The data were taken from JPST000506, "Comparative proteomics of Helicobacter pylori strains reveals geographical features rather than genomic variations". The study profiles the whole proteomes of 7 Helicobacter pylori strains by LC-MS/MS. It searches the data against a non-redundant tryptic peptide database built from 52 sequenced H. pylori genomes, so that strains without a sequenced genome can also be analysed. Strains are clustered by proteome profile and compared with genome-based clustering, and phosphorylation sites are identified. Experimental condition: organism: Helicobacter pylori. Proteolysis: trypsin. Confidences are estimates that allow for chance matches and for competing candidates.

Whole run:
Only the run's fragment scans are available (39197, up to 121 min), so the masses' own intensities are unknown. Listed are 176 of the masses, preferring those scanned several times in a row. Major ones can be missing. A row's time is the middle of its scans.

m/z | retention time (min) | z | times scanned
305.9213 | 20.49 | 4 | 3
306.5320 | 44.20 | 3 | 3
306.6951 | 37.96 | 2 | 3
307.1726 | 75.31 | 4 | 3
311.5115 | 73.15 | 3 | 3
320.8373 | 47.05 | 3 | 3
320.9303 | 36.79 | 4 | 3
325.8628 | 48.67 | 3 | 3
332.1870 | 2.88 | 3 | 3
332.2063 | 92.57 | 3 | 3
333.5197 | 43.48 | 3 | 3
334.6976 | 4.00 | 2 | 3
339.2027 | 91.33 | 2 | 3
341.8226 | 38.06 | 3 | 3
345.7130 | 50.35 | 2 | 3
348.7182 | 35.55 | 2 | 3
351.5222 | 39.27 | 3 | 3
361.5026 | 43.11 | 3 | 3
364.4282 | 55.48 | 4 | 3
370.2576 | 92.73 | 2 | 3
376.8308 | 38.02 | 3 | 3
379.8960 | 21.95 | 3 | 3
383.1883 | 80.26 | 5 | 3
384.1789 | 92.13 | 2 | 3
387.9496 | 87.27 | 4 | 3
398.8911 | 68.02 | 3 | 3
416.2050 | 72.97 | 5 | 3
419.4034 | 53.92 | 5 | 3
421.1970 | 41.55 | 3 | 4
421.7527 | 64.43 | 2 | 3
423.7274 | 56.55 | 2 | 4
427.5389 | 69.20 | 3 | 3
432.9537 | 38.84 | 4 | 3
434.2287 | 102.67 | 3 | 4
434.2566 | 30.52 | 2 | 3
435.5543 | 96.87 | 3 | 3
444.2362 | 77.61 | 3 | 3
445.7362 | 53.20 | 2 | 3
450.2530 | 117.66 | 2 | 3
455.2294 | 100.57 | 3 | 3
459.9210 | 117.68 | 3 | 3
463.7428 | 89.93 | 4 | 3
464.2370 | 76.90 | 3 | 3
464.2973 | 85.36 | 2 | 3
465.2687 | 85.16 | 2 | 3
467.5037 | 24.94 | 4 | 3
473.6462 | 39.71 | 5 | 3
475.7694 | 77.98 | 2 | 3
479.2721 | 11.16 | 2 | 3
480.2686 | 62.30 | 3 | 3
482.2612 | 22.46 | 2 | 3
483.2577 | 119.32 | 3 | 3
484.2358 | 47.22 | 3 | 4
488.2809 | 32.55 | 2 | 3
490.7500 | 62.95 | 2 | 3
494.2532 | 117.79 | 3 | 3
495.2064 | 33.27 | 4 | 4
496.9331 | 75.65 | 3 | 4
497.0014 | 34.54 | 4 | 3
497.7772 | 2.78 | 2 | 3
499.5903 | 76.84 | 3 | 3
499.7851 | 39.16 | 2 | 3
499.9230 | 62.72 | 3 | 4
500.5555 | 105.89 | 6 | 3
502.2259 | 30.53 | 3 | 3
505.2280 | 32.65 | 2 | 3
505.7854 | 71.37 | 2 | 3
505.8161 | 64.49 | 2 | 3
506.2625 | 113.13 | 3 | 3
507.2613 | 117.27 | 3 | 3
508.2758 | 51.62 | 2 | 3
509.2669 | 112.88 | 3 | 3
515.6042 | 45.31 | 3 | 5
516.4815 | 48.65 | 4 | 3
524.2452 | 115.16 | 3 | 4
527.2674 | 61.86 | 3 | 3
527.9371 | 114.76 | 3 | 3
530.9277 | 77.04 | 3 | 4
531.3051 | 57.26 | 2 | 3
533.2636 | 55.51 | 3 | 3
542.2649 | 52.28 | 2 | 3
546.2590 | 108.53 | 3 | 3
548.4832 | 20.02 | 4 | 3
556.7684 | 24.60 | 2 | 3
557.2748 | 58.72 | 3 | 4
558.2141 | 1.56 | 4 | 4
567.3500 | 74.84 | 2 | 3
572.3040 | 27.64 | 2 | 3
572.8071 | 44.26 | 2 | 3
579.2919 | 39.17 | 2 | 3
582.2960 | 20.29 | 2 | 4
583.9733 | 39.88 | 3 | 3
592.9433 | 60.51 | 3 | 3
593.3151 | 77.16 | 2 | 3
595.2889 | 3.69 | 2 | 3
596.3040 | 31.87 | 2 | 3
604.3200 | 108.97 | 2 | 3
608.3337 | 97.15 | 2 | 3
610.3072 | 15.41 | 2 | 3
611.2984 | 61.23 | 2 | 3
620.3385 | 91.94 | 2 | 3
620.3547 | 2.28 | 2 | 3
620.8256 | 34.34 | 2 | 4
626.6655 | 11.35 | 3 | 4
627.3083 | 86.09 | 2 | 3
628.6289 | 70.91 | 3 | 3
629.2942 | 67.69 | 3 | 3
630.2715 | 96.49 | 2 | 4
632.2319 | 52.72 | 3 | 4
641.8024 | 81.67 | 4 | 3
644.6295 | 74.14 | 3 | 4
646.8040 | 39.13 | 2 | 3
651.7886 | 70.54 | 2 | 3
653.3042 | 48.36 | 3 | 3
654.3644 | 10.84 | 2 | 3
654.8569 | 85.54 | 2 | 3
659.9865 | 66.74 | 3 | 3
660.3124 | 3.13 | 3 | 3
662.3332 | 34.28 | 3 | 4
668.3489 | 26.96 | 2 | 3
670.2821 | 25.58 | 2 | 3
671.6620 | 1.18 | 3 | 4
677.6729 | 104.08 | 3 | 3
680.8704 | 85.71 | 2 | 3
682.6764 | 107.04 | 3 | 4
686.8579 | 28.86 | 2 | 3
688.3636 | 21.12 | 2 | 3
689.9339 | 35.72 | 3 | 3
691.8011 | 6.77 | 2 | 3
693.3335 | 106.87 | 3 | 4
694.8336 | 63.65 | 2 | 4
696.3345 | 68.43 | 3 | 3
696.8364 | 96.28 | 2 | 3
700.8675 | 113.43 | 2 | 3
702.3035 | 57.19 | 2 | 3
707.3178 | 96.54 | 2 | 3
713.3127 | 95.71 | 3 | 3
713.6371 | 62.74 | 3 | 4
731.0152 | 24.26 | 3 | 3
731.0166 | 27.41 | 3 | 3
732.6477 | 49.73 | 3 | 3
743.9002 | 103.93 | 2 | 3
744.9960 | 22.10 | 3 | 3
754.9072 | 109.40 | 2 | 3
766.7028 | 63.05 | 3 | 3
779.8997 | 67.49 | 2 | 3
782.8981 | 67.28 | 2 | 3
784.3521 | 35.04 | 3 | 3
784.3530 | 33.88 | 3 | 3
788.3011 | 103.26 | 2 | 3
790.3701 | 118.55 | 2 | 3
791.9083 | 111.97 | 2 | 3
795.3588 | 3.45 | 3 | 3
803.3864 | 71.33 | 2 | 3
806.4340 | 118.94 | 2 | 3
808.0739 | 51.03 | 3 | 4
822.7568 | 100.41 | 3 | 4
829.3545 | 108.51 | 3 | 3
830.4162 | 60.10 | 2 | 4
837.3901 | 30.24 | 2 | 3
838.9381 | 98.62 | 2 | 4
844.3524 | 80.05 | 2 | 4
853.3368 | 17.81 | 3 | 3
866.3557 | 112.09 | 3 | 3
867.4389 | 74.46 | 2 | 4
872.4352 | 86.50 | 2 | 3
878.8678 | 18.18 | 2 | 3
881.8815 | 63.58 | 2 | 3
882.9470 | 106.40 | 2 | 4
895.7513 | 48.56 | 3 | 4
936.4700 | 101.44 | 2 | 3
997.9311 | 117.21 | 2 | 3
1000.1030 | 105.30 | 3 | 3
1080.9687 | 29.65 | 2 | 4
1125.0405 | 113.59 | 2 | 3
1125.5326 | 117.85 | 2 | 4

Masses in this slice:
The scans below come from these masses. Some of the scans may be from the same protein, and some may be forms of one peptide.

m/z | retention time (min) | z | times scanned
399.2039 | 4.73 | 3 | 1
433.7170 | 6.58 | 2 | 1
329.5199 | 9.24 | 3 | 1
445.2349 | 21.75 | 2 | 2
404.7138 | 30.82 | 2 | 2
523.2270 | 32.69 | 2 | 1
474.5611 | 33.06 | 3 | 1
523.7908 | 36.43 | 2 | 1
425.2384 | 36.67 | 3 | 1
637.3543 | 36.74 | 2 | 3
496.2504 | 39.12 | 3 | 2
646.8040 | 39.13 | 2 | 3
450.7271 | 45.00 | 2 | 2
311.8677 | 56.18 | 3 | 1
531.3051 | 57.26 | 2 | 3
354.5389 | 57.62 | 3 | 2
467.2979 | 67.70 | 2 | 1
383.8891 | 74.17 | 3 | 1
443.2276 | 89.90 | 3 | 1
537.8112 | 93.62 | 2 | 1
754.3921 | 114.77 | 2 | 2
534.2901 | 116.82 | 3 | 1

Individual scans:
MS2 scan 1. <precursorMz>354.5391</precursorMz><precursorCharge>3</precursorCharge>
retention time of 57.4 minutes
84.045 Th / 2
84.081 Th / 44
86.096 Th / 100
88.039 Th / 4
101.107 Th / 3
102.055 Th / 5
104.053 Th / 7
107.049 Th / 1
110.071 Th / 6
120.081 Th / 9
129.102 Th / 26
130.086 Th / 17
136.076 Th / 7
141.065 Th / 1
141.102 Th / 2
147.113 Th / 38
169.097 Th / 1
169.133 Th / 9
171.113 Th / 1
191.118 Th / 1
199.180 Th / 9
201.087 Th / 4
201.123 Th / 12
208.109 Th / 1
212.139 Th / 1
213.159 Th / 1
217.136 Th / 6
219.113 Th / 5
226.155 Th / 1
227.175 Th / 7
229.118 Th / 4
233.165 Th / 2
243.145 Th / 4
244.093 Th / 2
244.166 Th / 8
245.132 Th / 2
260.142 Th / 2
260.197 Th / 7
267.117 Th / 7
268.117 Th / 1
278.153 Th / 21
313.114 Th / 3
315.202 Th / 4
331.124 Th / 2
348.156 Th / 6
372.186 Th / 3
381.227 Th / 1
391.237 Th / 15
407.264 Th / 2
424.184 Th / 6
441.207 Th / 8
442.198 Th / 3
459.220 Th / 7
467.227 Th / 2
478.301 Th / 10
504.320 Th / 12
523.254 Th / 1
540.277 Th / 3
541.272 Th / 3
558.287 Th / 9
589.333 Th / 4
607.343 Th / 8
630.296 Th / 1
Likeliest peptide: KNESVLLMK [very high, 99%]
Marked peaks:
imm. E-H2O: 84.045
imm. K-NH3: 84.081
imm. L/I: 86.096
a1: 101.107
imm. E: 102.055
imm. M: 104.053
y1-H2O: 129.102
y1-NH3: 130.086
y1: 147.113
internal-LL-CO: 199.180
internal-VL: 213.159
internal-LM-CO: 217.136
internal-LL: 227.175
b2: 243.145
internal-NE: 244.093
internal-LM: 245.132
y2-H2O: 260.142
y2: 278.153
internal-NES-H2O: 313.114
internal-NES: 331.124
b3: 372.186
y3: 391.237
b4-H2O: 441.207
b4: 459.220
y4: 504.320
b5-H2O: 540.277
b5: 558.287

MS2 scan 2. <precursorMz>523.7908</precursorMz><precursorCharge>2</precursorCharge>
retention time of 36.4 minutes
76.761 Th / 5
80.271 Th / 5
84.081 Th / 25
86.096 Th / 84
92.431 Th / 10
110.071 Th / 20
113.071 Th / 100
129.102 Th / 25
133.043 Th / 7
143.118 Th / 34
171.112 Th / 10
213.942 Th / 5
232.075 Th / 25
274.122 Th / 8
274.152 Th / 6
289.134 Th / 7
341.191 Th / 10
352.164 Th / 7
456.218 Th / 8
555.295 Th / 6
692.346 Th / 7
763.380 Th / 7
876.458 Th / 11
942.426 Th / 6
Likeliest peptide: AVIAHVDHGK [very high, 98%]
Marked peaks:
imm. K-NH3: 84.081
imm. L/I: 86.096
imm. H: 110.071
y1-H2O: 129.102
a2: 143.118
b2: 171.112
y3: 341.191
y4: 456.218
y6: 692.346
y7: 763.380
y8: 876.458

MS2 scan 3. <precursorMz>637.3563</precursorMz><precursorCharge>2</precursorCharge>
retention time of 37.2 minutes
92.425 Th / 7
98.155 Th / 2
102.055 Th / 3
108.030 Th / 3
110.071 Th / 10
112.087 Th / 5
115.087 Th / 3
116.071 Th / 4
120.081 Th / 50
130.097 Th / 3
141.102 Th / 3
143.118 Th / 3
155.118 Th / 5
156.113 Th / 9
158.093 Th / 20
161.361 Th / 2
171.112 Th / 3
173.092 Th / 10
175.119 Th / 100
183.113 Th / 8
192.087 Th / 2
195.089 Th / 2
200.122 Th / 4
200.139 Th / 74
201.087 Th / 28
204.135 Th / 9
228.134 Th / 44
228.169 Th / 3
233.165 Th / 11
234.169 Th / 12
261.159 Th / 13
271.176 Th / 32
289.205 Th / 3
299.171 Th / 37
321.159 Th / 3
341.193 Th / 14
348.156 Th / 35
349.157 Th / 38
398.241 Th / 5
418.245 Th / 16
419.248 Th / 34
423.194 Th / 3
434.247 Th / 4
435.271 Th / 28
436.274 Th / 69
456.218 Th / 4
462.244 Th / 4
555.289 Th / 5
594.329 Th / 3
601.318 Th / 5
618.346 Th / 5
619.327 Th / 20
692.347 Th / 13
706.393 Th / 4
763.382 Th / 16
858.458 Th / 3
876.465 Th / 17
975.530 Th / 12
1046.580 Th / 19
Compared with scan 2, this peptide measures about 227.13 Da heavier. The peaks in common include scan 2's y3, y4, y6, y7 and y8. Shifted by that mass: scan 2's b2 to 398.241 (b4 here).
Likeliest peptide: NIAVIAHVDHGK [very high, 99%]
Marked peaks:
imm. H: 110.071
a2: 200.139
y2: 204.135
b2: 228.134
a3: 271.176
b3: 299.171
y3: 341.193
b4: 398.241
y4: 456.218
y5: 555.289
y6: 692.347
y7: 763.382
y8-H2O: 858.458
y8: 876.465
y9: 975.530
y10: 1046.580

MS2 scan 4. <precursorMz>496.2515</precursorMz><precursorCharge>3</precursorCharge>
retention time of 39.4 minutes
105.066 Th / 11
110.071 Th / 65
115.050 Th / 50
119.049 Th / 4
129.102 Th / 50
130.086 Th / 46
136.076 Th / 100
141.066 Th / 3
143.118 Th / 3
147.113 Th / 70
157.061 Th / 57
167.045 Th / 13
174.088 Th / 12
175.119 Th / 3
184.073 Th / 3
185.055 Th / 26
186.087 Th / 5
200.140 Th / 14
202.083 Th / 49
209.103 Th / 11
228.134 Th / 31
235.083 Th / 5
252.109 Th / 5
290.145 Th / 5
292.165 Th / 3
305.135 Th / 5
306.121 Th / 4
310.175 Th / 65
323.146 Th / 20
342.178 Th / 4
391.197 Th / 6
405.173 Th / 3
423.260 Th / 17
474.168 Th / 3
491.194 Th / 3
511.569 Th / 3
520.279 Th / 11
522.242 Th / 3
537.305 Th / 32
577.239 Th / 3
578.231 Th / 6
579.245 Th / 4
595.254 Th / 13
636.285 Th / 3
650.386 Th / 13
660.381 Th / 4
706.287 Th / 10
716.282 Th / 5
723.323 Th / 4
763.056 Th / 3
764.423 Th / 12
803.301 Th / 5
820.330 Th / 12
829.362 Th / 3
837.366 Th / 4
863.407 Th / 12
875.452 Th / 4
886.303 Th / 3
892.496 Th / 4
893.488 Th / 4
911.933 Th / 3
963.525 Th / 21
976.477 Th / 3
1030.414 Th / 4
Likeliest peptide: SNANHAQNLNLYK [very high, 99%]
Marked peaks:
imm. H: 110.071
y1-H2O: 129.102
y1-NH3: 130.086
imm. Y: 136.076
y1: 147.113
a2: 174.088
b2-H2O: 184.073
b2-NH3: 185.055
internal-NA: 186.087
internal-NL-CO: 200.140
b2: 202.083
internal-HA: 209.103
internal-NL: 228.134
internal-NH: 252.109
y2-H2O: 292.165
y2: 310.175
internal-ANH: 323.146
internal-NLN: 342.178
internal-NLY: 391.197
y3: 423.260
y4-NH3: 520.279
y4: 537.305
b6-H2O: 577.239
b6-NH3: 578.231
b6: 595.254
y5: 650.386
b7-NH3: 706.287
b7: 723.323
y6: 764.423
b8-NH3: 820.330
b8: 837.366
y7-NH3: 875.452
y7: 892.496
y8: 963.525

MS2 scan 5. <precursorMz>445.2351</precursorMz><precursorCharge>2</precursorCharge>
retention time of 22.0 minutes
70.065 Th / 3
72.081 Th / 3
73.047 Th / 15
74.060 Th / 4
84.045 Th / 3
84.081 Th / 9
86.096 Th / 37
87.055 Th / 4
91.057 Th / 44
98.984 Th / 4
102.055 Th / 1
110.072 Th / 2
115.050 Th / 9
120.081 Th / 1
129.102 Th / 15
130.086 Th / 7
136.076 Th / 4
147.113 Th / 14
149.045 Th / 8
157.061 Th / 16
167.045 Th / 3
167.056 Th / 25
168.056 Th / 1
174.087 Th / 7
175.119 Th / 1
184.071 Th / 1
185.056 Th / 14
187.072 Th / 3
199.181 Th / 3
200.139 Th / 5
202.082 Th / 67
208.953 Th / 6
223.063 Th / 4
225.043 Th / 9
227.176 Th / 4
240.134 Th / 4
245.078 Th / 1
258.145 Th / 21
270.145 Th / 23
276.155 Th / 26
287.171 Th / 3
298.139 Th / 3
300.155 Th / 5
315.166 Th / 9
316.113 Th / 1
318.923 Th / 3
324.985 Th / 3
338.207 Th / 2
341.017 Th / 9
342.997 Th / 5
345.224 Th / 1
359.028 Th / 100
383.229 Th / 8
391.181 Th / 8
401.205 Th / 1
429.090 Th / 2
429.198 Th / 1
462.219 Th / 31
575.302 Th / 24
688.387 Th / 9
Likeliest peptide: SNILADEK [very high, 99%]
Marked peaks:
imm. E-H2O: 84.045
imm. K-NH3: 84.081
imm. L/I: 86.096
imm. N: 87.055
imm. E: 102.055
y1-H2O: 129.102
y1-NH3: 130.086
y1: 147.113
a2: 174.087
b2-H2O: 184.071
b2-NH3: 185.056
internal-AD: 187.072
internal-IL-CO: 199.181
b2: 202.082
internal-IL: 227.176
internal-DE: 245.078
y2-H2O: 258.145
y2: 276.155
a3: 287.171
b3-NH3: 298.139
internal-LAD: 300.155
b3: 315.166
internal-ADE: 316.113
y3: 391.181
internal-LADE: 429.198
y4: 462.219
y5: 575.302
y6: 688.387

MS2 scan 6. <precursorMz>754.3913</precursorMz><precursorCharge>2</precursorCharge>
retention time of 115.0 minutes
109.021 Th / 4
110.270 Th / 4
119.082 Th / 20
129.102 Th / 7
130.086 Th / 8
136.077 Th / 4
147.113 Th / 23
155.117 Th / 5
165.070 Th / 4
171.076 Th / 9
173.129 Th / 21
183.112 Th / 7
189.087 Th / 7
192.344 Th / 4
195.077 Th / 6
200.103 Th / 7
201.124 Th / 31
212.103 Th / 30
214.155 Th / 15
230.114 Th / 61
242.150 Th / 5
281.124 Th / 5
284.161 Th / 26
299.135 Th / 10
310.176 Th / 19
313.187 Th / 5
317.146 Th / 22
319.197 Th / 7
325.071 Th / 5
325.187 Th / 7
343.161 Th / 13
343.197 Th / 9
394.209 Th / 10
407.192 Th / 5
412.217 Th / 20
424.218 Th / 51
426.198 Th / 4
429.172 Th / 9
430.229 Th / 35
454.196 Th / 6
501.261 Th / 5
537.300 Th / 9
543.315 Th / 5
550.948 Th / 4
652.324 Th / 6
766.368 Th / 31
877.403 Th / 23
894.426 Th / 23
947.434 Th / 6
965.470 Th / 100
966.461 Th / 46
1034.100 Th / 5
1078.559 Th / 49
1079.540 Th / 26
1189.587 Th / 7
Likeliest peptide: LSTQIAQNDINYK [very high, 99%]
Marked peaks:
y1-H2O: 129.102
y1-NH3: 130.086
imm. Y: 136.077
y1: 147.113
internal-ST-H2O: 171.076
a2: 173.129
b2-H2O: 183.112
internal-ST: 189.087
internal-AQ: 200.103
b2: 201.124
internal-TQ-H2O: 212.103
internal-QI-CO: 214.155
internal-TQ: 230.114
internal-QI: 242.150
b3-H2O: 284.161
internal-STQ-H2O: 299.135
y2: 310.176
internal-QIA: 313.187
internal-STQ: 317.146
internal-TQI-H2O: 325.187
internal-NDI: 343.161
internal-TQI: 343.197
y3-NH3: 407.192
b4-H2O: 412.217
y3: 424.218
internal-AQND: 429.172
b4: 430.229
y4: 537.300
b5: 543.315
y5: 652.324
y6: 766.368
y7-NH3: 877.403
y7: 894.426
y8: 965.470
y9: 1078.559
y10-NH3: 1189.587

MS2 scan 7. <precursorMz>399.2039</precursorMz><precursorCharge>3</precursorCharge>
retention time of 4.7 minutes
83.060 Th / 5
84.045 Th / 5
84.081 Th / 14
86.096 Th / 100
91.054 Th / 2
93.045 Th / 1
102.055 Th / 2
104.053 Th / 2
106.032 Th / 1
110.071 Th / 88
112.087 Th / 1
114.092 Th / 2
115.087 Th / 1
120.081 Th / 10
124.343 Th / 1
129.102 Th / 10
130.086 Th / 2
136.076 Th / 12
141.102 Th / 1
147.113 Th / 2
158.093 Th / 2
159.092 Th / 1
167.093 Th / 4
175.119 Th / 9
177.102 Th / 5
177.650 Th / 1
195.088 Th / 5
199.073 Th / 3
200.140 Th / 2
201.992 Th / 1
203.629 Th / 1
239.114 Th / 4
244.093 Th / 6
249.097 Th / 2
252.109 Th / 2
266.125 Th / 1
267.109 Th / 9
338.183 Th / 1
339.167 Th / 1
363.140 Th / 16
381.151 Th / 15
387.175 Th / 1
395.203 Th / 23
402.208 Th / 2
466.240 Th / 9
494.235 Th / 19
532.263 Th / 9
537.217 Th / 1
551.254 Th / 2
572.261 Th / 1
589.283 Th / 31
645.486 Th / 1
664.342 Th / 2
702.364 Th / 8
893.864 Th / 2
Likeliest peptide: HENIIGHGYR [very high, 99%]
Marked peaks:
imm. E-H2O: 84.045
imm. L/I: 86.096
imm. E: 102.055
imm. H: 110.071
imm. R-NH3: 112.087
imm. Y: 136.076
y1-NH3: 158.093
internal-GH-CO: 167.093
y1: 175.119
internal-GH: 195.088
a2: 239.114
internal-EN: 244.093
b2-H2O: 249.097
internal-GHG: 252.109
b2: 267.109
y2: 338.183
b3-H2O: 363.140
b3: 381.151
y3: 395.203
a4: 466.240
b4: 494.235
y4: 532.263
y5-NH3: 572.261
y5: 589.283
b6: 664.342
y6: 702.364

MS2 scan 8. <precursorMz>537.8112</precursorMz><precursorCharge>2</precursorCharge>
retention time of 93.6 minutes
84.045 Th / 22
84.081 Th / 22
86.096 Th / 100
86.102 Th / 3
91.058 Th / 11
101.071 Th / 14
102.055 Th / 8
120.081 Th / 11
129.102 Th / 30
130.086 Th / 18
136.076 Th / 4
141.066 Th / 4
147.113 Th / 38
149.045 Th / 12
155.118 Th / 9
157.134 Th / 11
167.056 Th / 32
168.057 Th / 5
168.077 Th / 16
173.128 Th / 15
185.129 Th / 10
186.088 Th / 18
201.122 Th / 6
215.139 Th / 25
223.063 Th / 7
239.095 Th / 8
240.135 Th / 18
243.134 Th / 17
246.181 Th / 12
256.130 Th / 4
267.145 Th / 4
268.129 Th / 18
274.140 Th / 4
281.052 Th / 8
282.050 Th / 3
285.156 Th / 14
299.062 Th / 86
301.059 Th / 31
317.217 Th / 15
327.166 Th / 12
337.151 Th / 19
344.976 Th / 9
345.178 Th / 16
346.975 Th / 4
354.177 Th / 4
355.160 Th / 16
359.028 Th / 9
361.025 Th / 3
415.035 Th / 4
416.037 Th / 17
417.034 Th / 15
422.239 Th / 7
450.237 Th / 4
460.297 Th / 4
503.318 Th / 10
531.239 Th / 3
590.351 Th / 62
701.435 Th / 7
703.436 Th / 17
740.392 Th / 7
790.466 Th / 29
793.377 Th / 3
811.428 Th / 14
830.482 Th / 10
Likeliest peptide: QGVSISSVAVK [very high, 99%]
Marked peaks:
imm. Q-NH3: 84.045
imm. K-NH3: 84.081
imm. L/I: 86.096
a1: 101.071
y1-H2O: 129.102
y1-NH3: 130.086
y1: 147.113
b2-H2O: 168.077
internal-SI-CO: 173.128
b2: 186.088
internal-SI: 201.122
y2: 246.181
internal-SSV-H2O: 256.130
b3-H2O: 267.145
b3-NH3: 268.129
internal-SSV: 274.140
b3: 285.156
y3: 317.217
internal-SSVA: 345.178
b4-H2O: 354.177
b4-NH3: 355.160
y5: 503.318
y6: 590.351
y7: 703.436
b8-H2O: 740.392
y8: 790.466
b9-H2O: 811.428

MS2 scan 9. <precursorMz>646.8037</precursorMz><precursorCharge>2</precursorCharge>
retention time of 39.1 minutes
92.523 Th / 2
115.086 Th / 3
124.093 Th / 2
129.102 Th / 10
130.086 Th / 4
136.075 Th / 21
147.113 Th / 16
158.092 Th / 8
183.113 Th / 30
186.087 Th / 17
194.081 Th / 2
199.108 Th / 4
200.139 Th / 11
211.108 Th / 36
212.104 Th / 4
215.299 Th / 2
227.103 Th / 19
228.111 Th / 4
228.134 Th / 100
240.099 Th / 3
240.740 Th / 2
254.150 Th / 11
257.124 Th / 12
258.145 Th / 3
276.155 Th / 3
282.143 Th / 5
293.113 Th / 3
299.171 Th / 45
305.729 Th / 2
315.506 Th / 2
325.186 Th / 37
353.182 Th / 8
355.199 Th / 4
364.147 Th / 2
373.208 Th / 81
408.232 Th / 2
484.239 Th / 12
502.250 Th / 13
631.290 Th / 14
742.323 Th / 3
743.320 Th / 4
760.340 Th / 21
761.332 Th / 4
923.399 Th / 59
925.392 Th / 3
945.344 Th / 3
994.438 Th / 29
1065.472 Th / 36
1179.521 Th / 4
Likeliest peptide: LNAAYEEEPEK [very high, 99%]
Marked peaks:
y1-H2O: 129.102
y1-NH3: 130.086
imm. Y: 136.075
y1: 147.113
internal-NA-CO: 158.092
internal-NA: 186.087
internal-EP-CO: 199.108
a2: 200.139
b2-NH3: 211.108
internal-EP: 227.103
b2: 228.134
internal-NAA: 257.124
y2-H2O: 258.145
y2: 276.155
b3-NH3: 282.143
internal-YE: 293.113
b3: 299.171
b4-NH3: 353.182
y3-H2O: 355.199
internal-AYE: 364.147
y3: 373.208
y4-H2O: 484.239
y4: 502.250
y5: 631.290
y6-H2O: 742.323
y6: 760.340
y7: 923.399
y8: 994.438
y9: 1065.472
y10: 1179.521

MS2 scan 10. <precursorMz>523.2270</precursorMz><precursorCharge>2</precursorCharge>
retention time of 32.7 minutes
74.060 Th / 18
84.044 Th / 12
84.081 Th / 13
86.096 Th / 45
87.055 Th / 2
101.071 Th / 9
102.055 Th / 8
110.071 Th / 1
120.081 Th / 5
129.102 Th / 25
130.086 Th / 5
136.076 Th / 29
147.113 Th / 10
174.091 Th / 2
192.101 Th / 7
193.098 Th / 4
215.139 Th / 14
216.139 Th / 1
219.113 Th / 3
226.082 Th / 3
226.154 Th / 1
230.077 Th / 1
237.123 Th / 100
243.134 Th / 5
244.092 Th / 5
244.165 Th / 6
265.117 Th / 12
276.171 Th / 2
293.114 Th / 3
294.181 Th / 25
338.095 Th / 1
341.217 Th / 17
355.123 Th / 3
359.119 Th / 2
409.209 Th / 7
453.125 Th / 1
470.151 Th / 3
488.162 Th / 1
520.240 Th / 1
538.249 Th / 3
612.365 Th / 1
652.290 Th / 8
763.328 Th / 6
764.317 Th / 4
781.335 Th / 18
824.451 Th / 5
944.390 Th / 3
Likeliest peptide: TYENEDFK [very high, 99%]
Marked peaks:
a1: 74.060
imm. E-H2O: 84.044
imm. K-NH3: 84.081
imm. N: 87.055
imm. E: 102.055
imm. F: 120.081
y1-H2O: 129.102
y1-NH3: 130.086
imm. Y: 136.076
y1: 147.113
internal-EN-H2O: 226.082
a2: 237.123
internal-EN: 244.092
b2: 265.117
y2-H2O: 276.171
internal-YE: 293.114
y2: 294.181
internal-NED: 359.119
y3: 409.209
internal-ENED: 488.162
y4-H2O: 520.240
y4: 538.249
y5: 652.290
y6-H2O: 763.328
y6: 781.335
y7: 944.390

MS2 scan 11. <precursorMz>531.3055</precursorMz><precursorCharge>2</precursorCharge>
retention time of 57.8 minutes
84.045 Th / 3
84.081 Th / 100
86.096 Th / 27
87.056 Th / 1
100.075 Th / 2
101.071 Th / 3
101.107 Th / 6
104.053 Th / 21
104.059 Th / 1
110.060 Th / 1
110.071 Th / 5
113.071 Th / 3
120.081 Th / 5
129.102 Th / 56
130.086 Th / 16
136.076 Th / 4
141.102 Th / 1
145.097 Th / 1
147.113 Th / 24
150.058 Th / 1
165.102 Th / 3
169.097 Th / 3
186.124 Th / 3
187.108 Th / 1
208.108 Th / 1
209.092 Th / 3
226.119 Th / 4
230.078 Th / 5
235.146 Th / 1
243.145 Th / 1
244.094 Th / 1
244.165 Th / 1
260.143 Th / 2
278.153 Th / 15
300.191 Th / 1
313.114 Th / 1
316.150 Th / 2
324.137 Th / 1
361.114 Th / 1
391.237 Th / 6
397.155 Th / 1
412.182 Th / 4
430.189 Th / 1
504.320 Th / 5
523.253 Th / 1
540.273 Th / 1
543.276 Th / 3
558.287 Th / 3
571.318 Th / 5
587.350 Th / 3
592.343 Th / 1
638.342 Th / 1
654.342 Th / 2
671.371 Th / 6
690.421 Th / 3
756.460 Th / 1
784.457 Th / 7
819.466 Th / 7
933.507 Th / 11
The same neutral mass as scan 1, at another charge and at about the same time. Recurring here: scan 1's b2, b5, y1, y2, y3 and y4.
Likeliest peptide: KNESVLLMK [very high, 99%]
Marked peaks:
imm. E-H2O: 84.045
imm. K-NH3: 84.081
imm. L/I: 86.096
imm. N: 87.056
a1: 101.107
imm. M: 104.053
y1-H2O: 129.102
y1-NH3: 130.086
y1: 147.113
internal-SV-H2O: 169.097
internal-SV: 187.108
b2-NH3: 226.119
b2: 243.145
internal-NE: 244.094
y2-H2O: 260.143
y2: 278.153
internal-SVL: 300.191
internal-ESV: 316.150
y3: 391.237
internal-NESV: 430.189
y4: 504.320
b5-H2O: 540.273
b5: 558.287
b6-NH3: 654.342
b6: 671.371
y6: 690.421
a7: 756.460
b7: 784.457
y7: 819.466
y8: 933.507

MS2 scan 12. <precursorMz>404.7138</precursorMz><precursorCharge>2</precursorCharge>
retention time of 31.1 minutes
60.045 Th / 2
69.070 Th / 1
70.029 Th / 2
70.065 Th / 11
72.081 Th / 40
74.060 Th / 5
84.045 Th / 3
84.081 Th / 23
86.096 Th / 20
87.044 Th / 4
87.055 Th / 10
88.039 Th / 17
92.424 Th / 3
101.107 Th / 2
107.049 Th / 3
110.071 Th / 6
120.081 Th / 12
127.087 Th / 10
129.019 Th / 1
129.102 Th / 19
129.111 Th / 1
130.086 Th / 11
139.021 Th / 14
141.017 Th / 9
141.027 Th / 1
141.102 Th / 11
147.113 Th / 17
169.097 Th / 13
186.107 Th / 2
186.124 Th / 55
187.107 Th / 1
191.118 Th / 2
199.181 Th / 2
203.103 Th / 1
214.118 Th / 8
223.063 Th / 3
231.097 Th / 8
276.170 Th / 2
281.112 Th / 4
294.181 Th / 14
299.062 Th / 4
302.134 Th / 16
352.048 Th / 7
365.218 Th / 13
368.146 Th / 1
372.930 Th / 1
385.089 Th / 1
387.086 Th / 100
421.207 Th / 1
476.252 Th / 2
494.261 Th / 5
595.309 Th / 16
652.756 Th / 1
Likeliest peptide: NVTEAFK [very high, 99%]
Marked peaks:
imm. V: 72.081
imm. T: 74.060
imm. E-H2O: 84.045
imm. K-NH3: 84.081
a1: 87.055
imm. K: 101.107
imm. F: 120.081
y1-H2O: 129.102
y1-NH3: 130.086
y1: 147.113
a2: 186.124
b2: 214.118
y2-H2O: 276.170
y2: 294.181
internal-TEA: 302.134
y3: 365.218
y4-H2O: 476.252
y4: 494.261
y5: 595.309

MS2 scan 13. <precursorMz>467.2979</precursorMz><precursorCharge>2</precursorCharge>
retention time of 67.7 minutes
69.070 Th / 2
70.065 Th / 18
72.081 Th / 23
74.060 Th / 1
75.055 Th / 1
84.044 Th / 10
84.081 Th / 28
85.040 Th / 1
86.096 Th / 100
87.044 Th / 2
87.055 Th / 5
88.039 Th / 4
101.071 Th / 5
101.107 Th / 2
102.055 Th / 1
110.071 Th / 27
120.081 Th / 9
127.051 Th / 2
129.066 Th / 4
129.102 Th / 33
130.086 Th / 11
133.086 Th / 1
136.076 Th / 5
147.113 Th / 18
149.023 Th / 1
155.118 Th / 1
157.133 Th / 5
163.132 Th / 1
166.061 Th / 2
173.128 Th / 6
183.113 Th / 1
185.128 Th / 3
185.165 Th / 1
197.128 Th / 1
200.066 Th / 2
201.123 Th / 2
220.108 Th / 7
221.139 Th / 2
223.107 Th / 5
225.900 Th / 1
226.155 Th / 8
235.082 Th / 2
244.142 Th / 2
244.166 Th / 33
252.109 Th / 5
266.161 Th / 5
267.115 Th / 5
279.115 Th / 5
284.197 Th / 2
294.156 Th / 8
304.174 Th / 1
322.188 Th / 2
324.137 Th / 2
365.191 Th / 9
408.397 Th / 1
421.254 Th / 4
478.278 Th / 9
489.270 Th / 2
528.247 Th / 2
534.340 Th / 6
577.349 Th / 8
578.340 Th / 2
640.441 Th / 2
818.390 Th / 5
Likeliest peptide: [+57.0215]-VHALVIPK [moderate, 65%] / VH[+57.0215]ALVIPK [very low, 10%]
Same sequence; the site is what is uncertain.
Marked peaks for the leading candidate:
imm. P: 70.065
imm. V: 72.081
imm. K-NH3: 84.081
imm. L/I: 86.096
imm. K: 101.107
imm. H: 110.071
a1: 129.102
y1-NH3: 130.086
y1: 147.113
internal-AL-CO: 157.133
internal-AL: 185.128
y2-H2O: 226.155
y2: 244.166
a2: 266.161
internal-ALV: 284.197
b2: 294.156
internal-HAL: 322.188
b3: 365.191
internal-HALV: 421.254
b4: 478.278
b5: 577.349
y6: 640.441

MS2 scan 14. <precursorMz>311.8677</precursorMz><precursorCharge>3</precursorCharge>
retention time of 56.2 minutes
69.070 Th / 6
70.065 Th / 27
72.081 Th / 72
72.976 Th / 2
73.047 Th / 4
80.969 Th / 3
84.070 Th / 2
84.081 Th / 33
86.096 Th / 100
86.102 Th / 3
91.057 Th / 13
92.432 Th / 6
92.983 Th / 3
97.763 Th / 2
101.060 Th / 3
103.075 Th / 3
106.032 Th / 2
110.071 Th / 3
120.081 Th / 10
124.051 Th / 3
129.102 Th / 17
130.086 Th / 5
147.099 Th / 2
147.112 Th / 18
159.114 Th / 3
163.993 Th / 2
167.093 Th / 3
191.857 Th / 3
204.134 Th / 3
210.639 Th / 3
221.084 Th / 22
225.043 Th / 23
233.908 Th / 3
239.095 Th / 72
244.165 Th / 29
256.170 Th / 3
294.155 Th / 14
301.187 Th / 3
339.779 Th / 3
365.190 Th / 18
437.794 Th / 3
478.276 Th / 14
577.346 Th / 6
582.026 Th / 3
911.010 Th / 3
Likeliest peptide: [+57.0215]-VHALVIPK [low, 55%] / VH[+57.0215]ALVIPK [very low, 20%]
Same sequence; the site is what is uncertain.
Marked peaks for the leading candidate:
imm. P: 70.065
imm. V: 72.081
imm. K-NH3: 84.081
imm. L/I: 86.096
imm. H: 110.071
a1: 129.102
y1-NH3: 130.086
y1: 147.112
y2: 244.165
b2: 294.155
b3: 365.190
b4: 478.276
b5: 577.346

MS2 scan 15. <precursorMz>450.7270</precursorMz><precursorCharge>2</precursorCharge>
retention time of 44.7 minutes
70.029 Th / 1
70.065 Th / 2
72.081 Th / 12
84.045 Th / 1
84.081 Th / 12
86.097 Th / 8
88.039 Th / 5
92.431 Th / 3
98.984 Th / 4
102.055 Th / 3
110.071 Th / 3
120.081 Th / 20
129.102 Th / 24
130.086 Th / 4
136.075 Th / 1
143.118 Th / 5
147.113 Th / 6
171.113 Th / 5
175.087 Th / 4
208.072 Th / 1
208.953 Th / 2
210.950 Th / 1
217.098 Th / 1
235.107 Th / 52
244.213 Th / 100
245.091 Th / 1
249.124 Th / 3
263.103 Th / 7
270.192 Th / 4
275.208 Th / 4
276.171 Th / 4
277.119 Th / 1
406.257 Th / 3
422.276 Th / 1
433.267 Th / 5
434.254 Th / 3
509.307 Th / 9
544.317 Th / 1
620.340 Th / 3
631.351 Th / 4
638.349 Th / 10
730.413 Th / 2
Likeliest peptide: DFESFKK [high, 90%]
Marked peaks:
imm. E-H2O: 84.045
imm. K-NH3: 84.081
a1: 88.039
imm. E: 102.055
imm. F: 120.081
y1-H2O: 129.102
y1-NH3: 130.086
y1: 147.113
a2: 235.107
b2-H2O: 245.091
b2: 263.103
y2: 275.208
y3: 422.276
y4: 509.307
y5-H2O: 620.340
y5: 638.349

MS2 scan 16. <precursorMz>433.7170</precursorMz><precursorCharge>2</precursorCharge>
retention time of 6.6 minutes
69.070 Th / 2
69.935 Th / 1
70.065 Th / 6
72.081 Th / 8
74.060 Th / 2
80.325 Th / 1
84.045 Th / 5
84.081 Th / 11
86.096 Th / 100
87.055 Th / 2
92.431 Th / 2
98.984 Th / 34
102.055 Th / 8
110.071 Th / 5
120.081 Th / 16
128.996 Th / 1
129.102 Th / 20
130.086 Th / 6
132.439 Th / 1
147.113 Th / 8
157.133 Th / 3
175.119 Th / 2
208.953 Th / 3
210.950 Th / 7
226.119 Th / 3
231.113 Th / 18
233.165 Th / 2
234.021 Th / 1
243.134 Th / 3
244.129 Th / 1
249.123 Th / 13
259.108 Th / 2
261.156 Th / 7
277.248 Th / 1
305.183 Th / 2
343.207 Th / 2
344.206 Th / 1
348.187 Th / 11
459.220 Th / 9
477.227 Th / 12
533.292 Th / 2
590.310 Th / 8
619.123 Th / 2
Likeliest peptide: EFIESNK [very high, 99%]
Marked peaks:
imm. E-H2O: 84.045
imm. K-NH3: 84.081
imm. L/I: 86.096
imm. N: 87.055
a1: 102.055
imm. F: 120.081
y1-H2O: 129.102
y1-NH3: 130.086
y1: 147.113
internal-IE: 243.134
y2-NH3: 244.129
a2: 249.123
b2-H2O: 259.108
y2: 261.156
y3: 348.187
y4-H2O: 459.220
y4: 477.227
y5: 590.310

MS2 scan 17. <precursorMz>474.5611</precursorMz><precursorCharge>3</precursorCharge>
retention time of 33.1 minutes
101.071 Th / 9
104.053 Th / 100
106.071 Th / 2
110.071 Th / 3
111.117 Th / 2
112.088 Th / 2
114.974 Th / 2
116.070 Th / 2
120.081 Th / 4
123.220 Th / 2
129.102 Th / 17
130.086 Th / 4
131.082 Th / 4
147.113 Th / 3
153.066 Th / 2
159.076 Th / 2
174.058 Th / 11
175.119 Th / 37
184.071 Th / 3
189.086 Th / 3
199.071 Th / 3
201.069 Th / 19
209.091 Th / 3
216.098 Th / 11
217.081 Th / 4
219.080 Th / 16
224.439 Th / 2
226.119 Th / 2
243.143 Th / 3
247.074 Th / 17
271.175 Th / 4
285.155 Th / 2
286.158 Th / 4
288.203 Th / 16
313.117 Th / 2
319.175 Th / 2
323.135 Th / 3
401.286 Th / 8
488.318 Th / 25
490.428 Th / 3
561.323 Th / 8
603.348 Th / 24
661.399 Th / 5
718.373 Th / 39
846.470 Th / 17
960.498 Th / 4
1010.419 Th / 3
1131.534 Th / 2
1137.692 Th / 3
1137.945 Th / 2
Likeliest peptide: M[+15.9949]DTPNKDDSIIR as its M+1 isotope [moderate, 65%] / MDTP[+15.9949]NKDDSIIR as its M+1 isotope [very low, 20%]
Same sequence; the site is what is uncertain.
Marked peaks for the leading candidate:
imm. M: 104.053
imm. R-NH3: 112.088
y1: 175.119
internal-DT-CO: 189.086
b2-CH4SO: 199.071
internal-DT: 217.081
internal-NK: 243.143
y2-NH3: 271.175
y2: 288.203
y3: 401.286
y4: 488.318
y5: 603.348
y6: 718.373
y7: 846.470

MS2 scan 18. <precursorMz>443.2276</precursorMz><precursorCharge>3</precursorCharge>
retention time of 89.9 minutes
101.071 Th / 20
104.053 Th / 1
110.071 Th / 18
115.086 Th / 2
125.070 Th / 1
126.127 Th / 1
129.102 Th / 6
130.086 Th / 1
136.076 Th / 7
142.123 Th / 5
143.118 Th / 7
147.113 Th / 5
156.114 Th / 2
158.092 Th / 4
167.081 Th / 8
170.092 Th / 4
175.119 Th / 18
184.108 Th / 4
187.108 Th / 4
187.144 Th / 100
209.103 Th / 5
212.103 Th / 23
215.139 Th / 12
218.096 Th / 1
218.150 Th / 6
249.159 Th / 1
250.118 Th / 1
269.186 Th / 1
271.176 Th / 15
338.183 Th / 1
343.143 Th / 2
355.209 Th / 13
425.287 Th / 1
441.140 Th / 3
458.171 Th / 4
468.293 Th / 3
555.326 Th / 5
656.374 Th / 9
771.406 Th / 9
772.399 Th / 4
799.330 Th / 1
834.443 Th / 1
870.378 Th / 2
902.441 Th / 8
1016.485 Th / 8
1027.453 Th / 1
Likeliest peptide: TLPNMDTSLHAK [very high, 99%]
Marked peaks:
imm. M: 104.053
imm. H: 110.071
y1-H2O: 129.102
y1-NH3: 130.086
y1: 147.113
internal-PN-CO: 184.108
a2: 187.144
internal-HA: 209.103
internal-PN: 212.103
b2: 215.139
y2: 218.150
y3-NH3: 338.183
internal-PNM: 343.143
y3: 355.209
internal-PNMD: 458.171
y4: 468.293
y5: 555.326
y6: 656.374
y7: 771.406
y8: 902.441
y9: 1016.485

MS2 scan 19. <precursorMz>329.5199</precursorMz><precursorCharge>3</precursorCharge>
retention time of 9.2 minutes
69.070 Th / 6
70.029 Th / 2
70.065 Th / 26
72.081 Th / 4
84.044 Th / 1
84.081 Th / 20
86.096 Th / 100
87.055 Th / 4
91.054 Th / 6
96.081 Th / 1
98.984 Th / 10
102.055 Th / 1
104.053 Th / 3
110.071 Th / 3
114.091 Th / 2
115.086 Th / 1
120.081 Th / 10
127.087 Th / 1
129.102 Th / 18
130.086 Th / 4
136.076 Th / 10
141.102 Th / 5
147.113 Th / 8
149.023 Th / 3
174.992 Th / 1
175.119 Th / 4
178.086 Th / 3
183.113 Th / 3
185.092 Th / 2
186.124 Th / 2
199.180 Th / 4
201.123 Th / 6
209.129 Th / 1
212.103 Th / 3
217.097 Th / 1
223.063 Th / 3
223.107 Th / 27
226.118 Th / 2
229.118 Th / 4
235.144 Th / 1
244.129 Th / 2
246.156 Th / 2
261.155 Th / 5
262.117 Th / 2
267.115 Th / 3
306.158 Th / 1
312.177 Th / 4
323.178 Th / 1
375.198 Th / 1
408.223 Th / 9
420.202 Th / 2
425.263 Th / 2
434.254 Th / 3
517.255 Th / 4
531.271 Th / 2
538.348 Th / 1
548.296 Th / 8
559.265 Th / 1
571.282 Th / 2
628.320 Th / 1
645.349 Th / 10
Likeliest peptide: ILDPNMRK [very high, 98%]
Marked peaks:
imm. P: 70.065
imm. K-NH3: 84.081
imm. L/I: 86.096
imm. N: 87.055
imm. M: 104.053
y1-H2O: 129.102
y1-NH3: 130.086
y1: 147.113
a2: 199.180
internal-LD-CO: 201.123
internal-PN: 212.103
internal-LD: 229.118
y5 2+: 323.178
y3: 434.254
y4-NH3: 531.271
y4: 548.296
y5-NH3: 628.320
y5: 645.349

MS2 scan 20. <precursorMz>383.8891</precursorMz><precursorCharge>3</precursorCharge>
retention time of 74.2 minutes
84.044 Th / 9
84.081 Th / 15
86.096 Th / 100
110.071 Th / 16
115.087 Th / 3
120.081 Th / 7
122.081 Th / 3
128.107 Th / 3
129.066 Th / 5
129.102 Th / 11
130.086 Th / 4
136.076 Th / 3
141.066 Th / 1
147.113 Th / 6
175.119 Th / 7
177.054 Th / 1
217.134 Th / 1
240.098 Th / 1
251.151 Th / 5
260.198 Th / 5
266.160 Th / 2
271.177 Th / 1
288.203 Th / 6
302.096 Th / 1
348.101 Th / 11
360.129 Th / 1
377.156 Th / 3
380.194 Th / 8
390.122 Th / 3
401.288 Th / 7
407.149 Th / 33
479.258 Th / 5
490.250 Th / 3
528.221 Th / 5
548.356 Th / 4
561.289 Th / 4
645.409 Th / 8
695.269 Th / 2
Likeliest peptide: [-17.0265]-QQHKPFLIR [very high, 99%]
Marked peaks:
a1: 84.044
imm. K-NH3: 84.081
imm. L/I: 86.096
imm. H: 110.071
imm. F: 120.081
y1: 175.119
b2: 240.098
internal-HK: 266.160
y2-NH3: 271.177
y2: 288.203
b3-NH3: 360.129
b3: 377.156
y3: 401.288
y4: 548.356
y5: 645.409

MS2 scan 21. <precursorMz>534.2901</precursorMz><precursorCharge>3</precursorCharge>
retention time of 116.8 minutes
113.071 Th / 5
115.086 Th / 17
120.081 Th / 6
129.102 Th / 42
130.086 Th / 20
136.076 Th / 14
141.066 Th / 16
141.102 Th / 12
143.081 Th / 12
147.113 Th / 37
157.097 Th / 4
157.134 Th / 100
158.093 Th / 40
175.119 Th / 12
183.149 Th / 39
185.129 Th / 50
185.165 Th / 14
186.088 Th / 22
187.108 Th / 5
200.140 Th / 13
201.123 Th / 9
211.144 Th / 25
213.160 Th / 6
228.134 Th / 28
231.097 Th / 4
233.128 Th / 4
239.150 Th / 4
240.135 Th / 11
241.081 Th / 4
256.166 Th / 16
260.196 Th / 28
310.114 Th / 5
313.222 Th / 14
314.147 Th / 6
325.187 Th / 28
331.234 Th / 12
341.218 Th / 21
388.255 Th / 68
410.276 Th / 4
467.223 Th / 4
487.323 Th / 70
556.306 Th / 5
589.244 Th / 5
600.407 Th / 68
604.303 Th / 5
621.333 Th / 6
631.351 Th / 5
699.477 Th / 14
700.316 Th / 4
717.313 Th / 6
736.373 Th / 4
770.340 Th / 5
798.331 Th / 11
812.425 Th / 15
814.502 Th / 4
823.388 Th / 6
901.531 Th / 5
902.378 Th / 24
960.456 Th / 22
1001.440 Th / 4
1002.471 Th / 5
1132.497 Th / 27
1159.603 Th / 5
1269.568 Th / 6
Likeliest peptide: NAQKEESDVLVGAIK [very high, 99%]
Marked peaks:
y1-H2O: 129.102
y1-NH3: 130.086
y1: 147.113
a2: 158.093
b2: 186.088
internal-VGA: 228.134
y2: 260.196
y3-H2O: 313.222
b3: 314.147
y3: 331.234
internal-LVGA: 341.218
y4: 388.255
y5: 487.323
y6: 600.407
y7: 699.477
b6: 700.316
b7-NH3: 770.340
y8: 814.502
y9: 901.531
b8: 902.378
b9: 1001.440
y11: 1159.603

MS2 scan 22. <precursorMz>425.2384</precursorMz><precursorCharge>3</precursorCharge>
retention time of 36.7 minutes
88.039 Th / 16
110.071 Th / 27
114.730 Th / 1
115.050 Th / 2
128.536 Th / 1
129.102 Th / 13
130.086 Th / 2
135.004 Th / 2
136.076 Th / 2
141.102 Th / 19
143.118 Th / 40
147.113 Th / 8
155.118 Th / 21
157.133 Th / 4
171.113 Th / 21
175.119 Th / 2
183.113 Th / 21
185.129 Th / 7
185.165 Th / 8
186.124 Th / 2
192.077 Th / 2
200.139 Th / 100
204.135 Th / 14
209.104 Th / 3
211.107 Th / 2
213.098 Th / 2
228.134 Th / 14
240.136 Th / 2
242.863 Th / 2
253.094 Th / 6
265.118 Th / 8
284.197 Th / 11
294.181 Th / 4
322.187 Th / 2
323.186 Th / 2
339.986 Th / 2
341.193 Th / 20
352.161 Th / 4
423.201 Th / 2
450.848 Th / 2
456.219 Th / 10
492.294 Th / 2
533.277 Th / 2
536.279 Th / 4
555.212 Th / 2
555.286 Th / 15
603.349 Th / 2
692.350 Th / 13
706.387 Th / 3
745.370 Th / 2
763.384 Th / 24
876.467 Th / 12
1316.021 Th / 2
Same neutral mass as scan 3, at another charge. The peaks in common include that scan's b2, y2, y3, y4, y5, y6, y7 and y8.
Likeliest peptide: NIAVIAHVDHGK [very high, 99%]
Marked peaks:
imm. D: 88.039
imm. H: 110.071
y1-H2O: 129.102
y1-NH3: 130.086
internal-AV-CO: 143.118
y1: 147.113
internal-IA-CO: 157.133
internal-AV: 171.113
internal-IA: 185.129
y2-H2O: 186.124
a2: 200.139
y2: 204.135
internal-AH: 209.104
b2-NH3: 211.107
b2: 228.134
internal-DH: 253.094
internal-IAV: 284.197
internal-IAH: 322.187
y3: 341.193
internal-HVD: 352.161
internal-AHVD: 423.201
y4: 456.219
y5: 555.286
y6: 692.350
y7-H2O: 745.370
y7: 763.384
y8: 876.467

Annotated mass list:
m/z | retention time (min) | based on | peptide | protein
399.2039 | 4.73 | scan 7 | HENIIGHGYR | mqo
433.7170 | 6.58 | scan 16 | EFIESNK | infC
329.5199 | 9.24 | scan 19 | ILDPNMRK | bipA
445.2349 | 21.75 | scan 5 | SNILADEK | Iron-sulfur cluster-binding protein (A0A438W3E0)
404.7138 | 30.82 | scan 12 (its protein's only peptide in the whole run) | NVTEAFK | Transporter (A0A7K1P1G5) (rests on one peptide)
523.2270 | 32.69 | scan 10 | TYENEDFK | gltX1
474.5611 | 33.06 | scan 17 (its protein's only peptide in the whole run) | M[+15.9949]DTPNKDDSIIR as its M+1 isotope (site uncertain) | nikR (or a close relative) (rests on one peptide)
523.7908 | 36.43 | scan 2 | AVIAHVDHGK | bipA
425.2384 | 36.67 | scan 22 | NIAVIAHVDHGK | bipA
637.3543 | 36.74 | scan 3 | NIAVIAHVDHGK | bipA
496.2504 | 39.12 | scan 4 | SNANHAQNLNLYK | hemA
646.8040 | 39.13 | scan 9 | LNAAYEEEPEK | Iron-sulfur cluster-binding protein (A0A438W3E0)
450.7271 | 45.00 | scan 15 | DFESFKK | gltX1
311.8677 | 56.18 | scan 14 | [+57.0215]-VHALVIPK (uncertain) | HP_0404, if the peptide is right
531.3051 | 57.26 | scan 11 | KNESVLLMK | bipA
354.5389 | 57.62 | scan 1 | KNESVLLMK | bipA
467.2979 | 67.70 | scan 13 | [+57.0215]-VHALVIPK (uncertain) | HP_0404, if the peptide is right
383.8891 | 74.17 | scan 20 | [-17.0265]-QQHKPFLIR | gltX1
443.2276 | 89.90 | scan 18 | TLPNMDTSLHAK | Iron-sulfur cluster-binding protein (A0A438W3E0)
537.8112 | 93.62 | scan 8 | QGVSISSVAVK | hemA
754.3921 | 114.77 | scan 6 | LSTQIAQNDINYK | infC
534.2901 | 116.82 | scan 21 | NAQKEESDVLVGAIK | hemA

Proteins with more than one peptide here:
- Scans 1, 2, 3, 11, 19 and 22: 4 peptides of Large ribosomal subunit assembly factor BipA (bipA, O25225). These scans cover residues 6-17, 232-240 and 588-595 of its 599 residues.
- Scans 4, 8 and 21: 3 peptides of Glutamyl-tRNA reductase (hemA, P56125). These scans cover residues 173-183, 409-423 and 431-443 of its 449 residues.
- Scans 5, 9 and 18: 3 peptides of Iron-sulfur cluster-binding protein (DD776_01115, A0A438W3E0). These scans cover residues 174-184, 300-307 and 460-471 of its 481 residues.
- Scans 6 and 16: 2 peptides of Translation initiation factor IF-3 (infC, P55973). These scans cover residues 91-103 and 109-115 of its 203 residues.
- Scans 10, 15 and 20: 3 peptides of Glutamate--tRNA ligase (gltX1, A0AAD1DEE9). These scans cover residues 29-37, 357-364 and 384-390 of its 439 residues.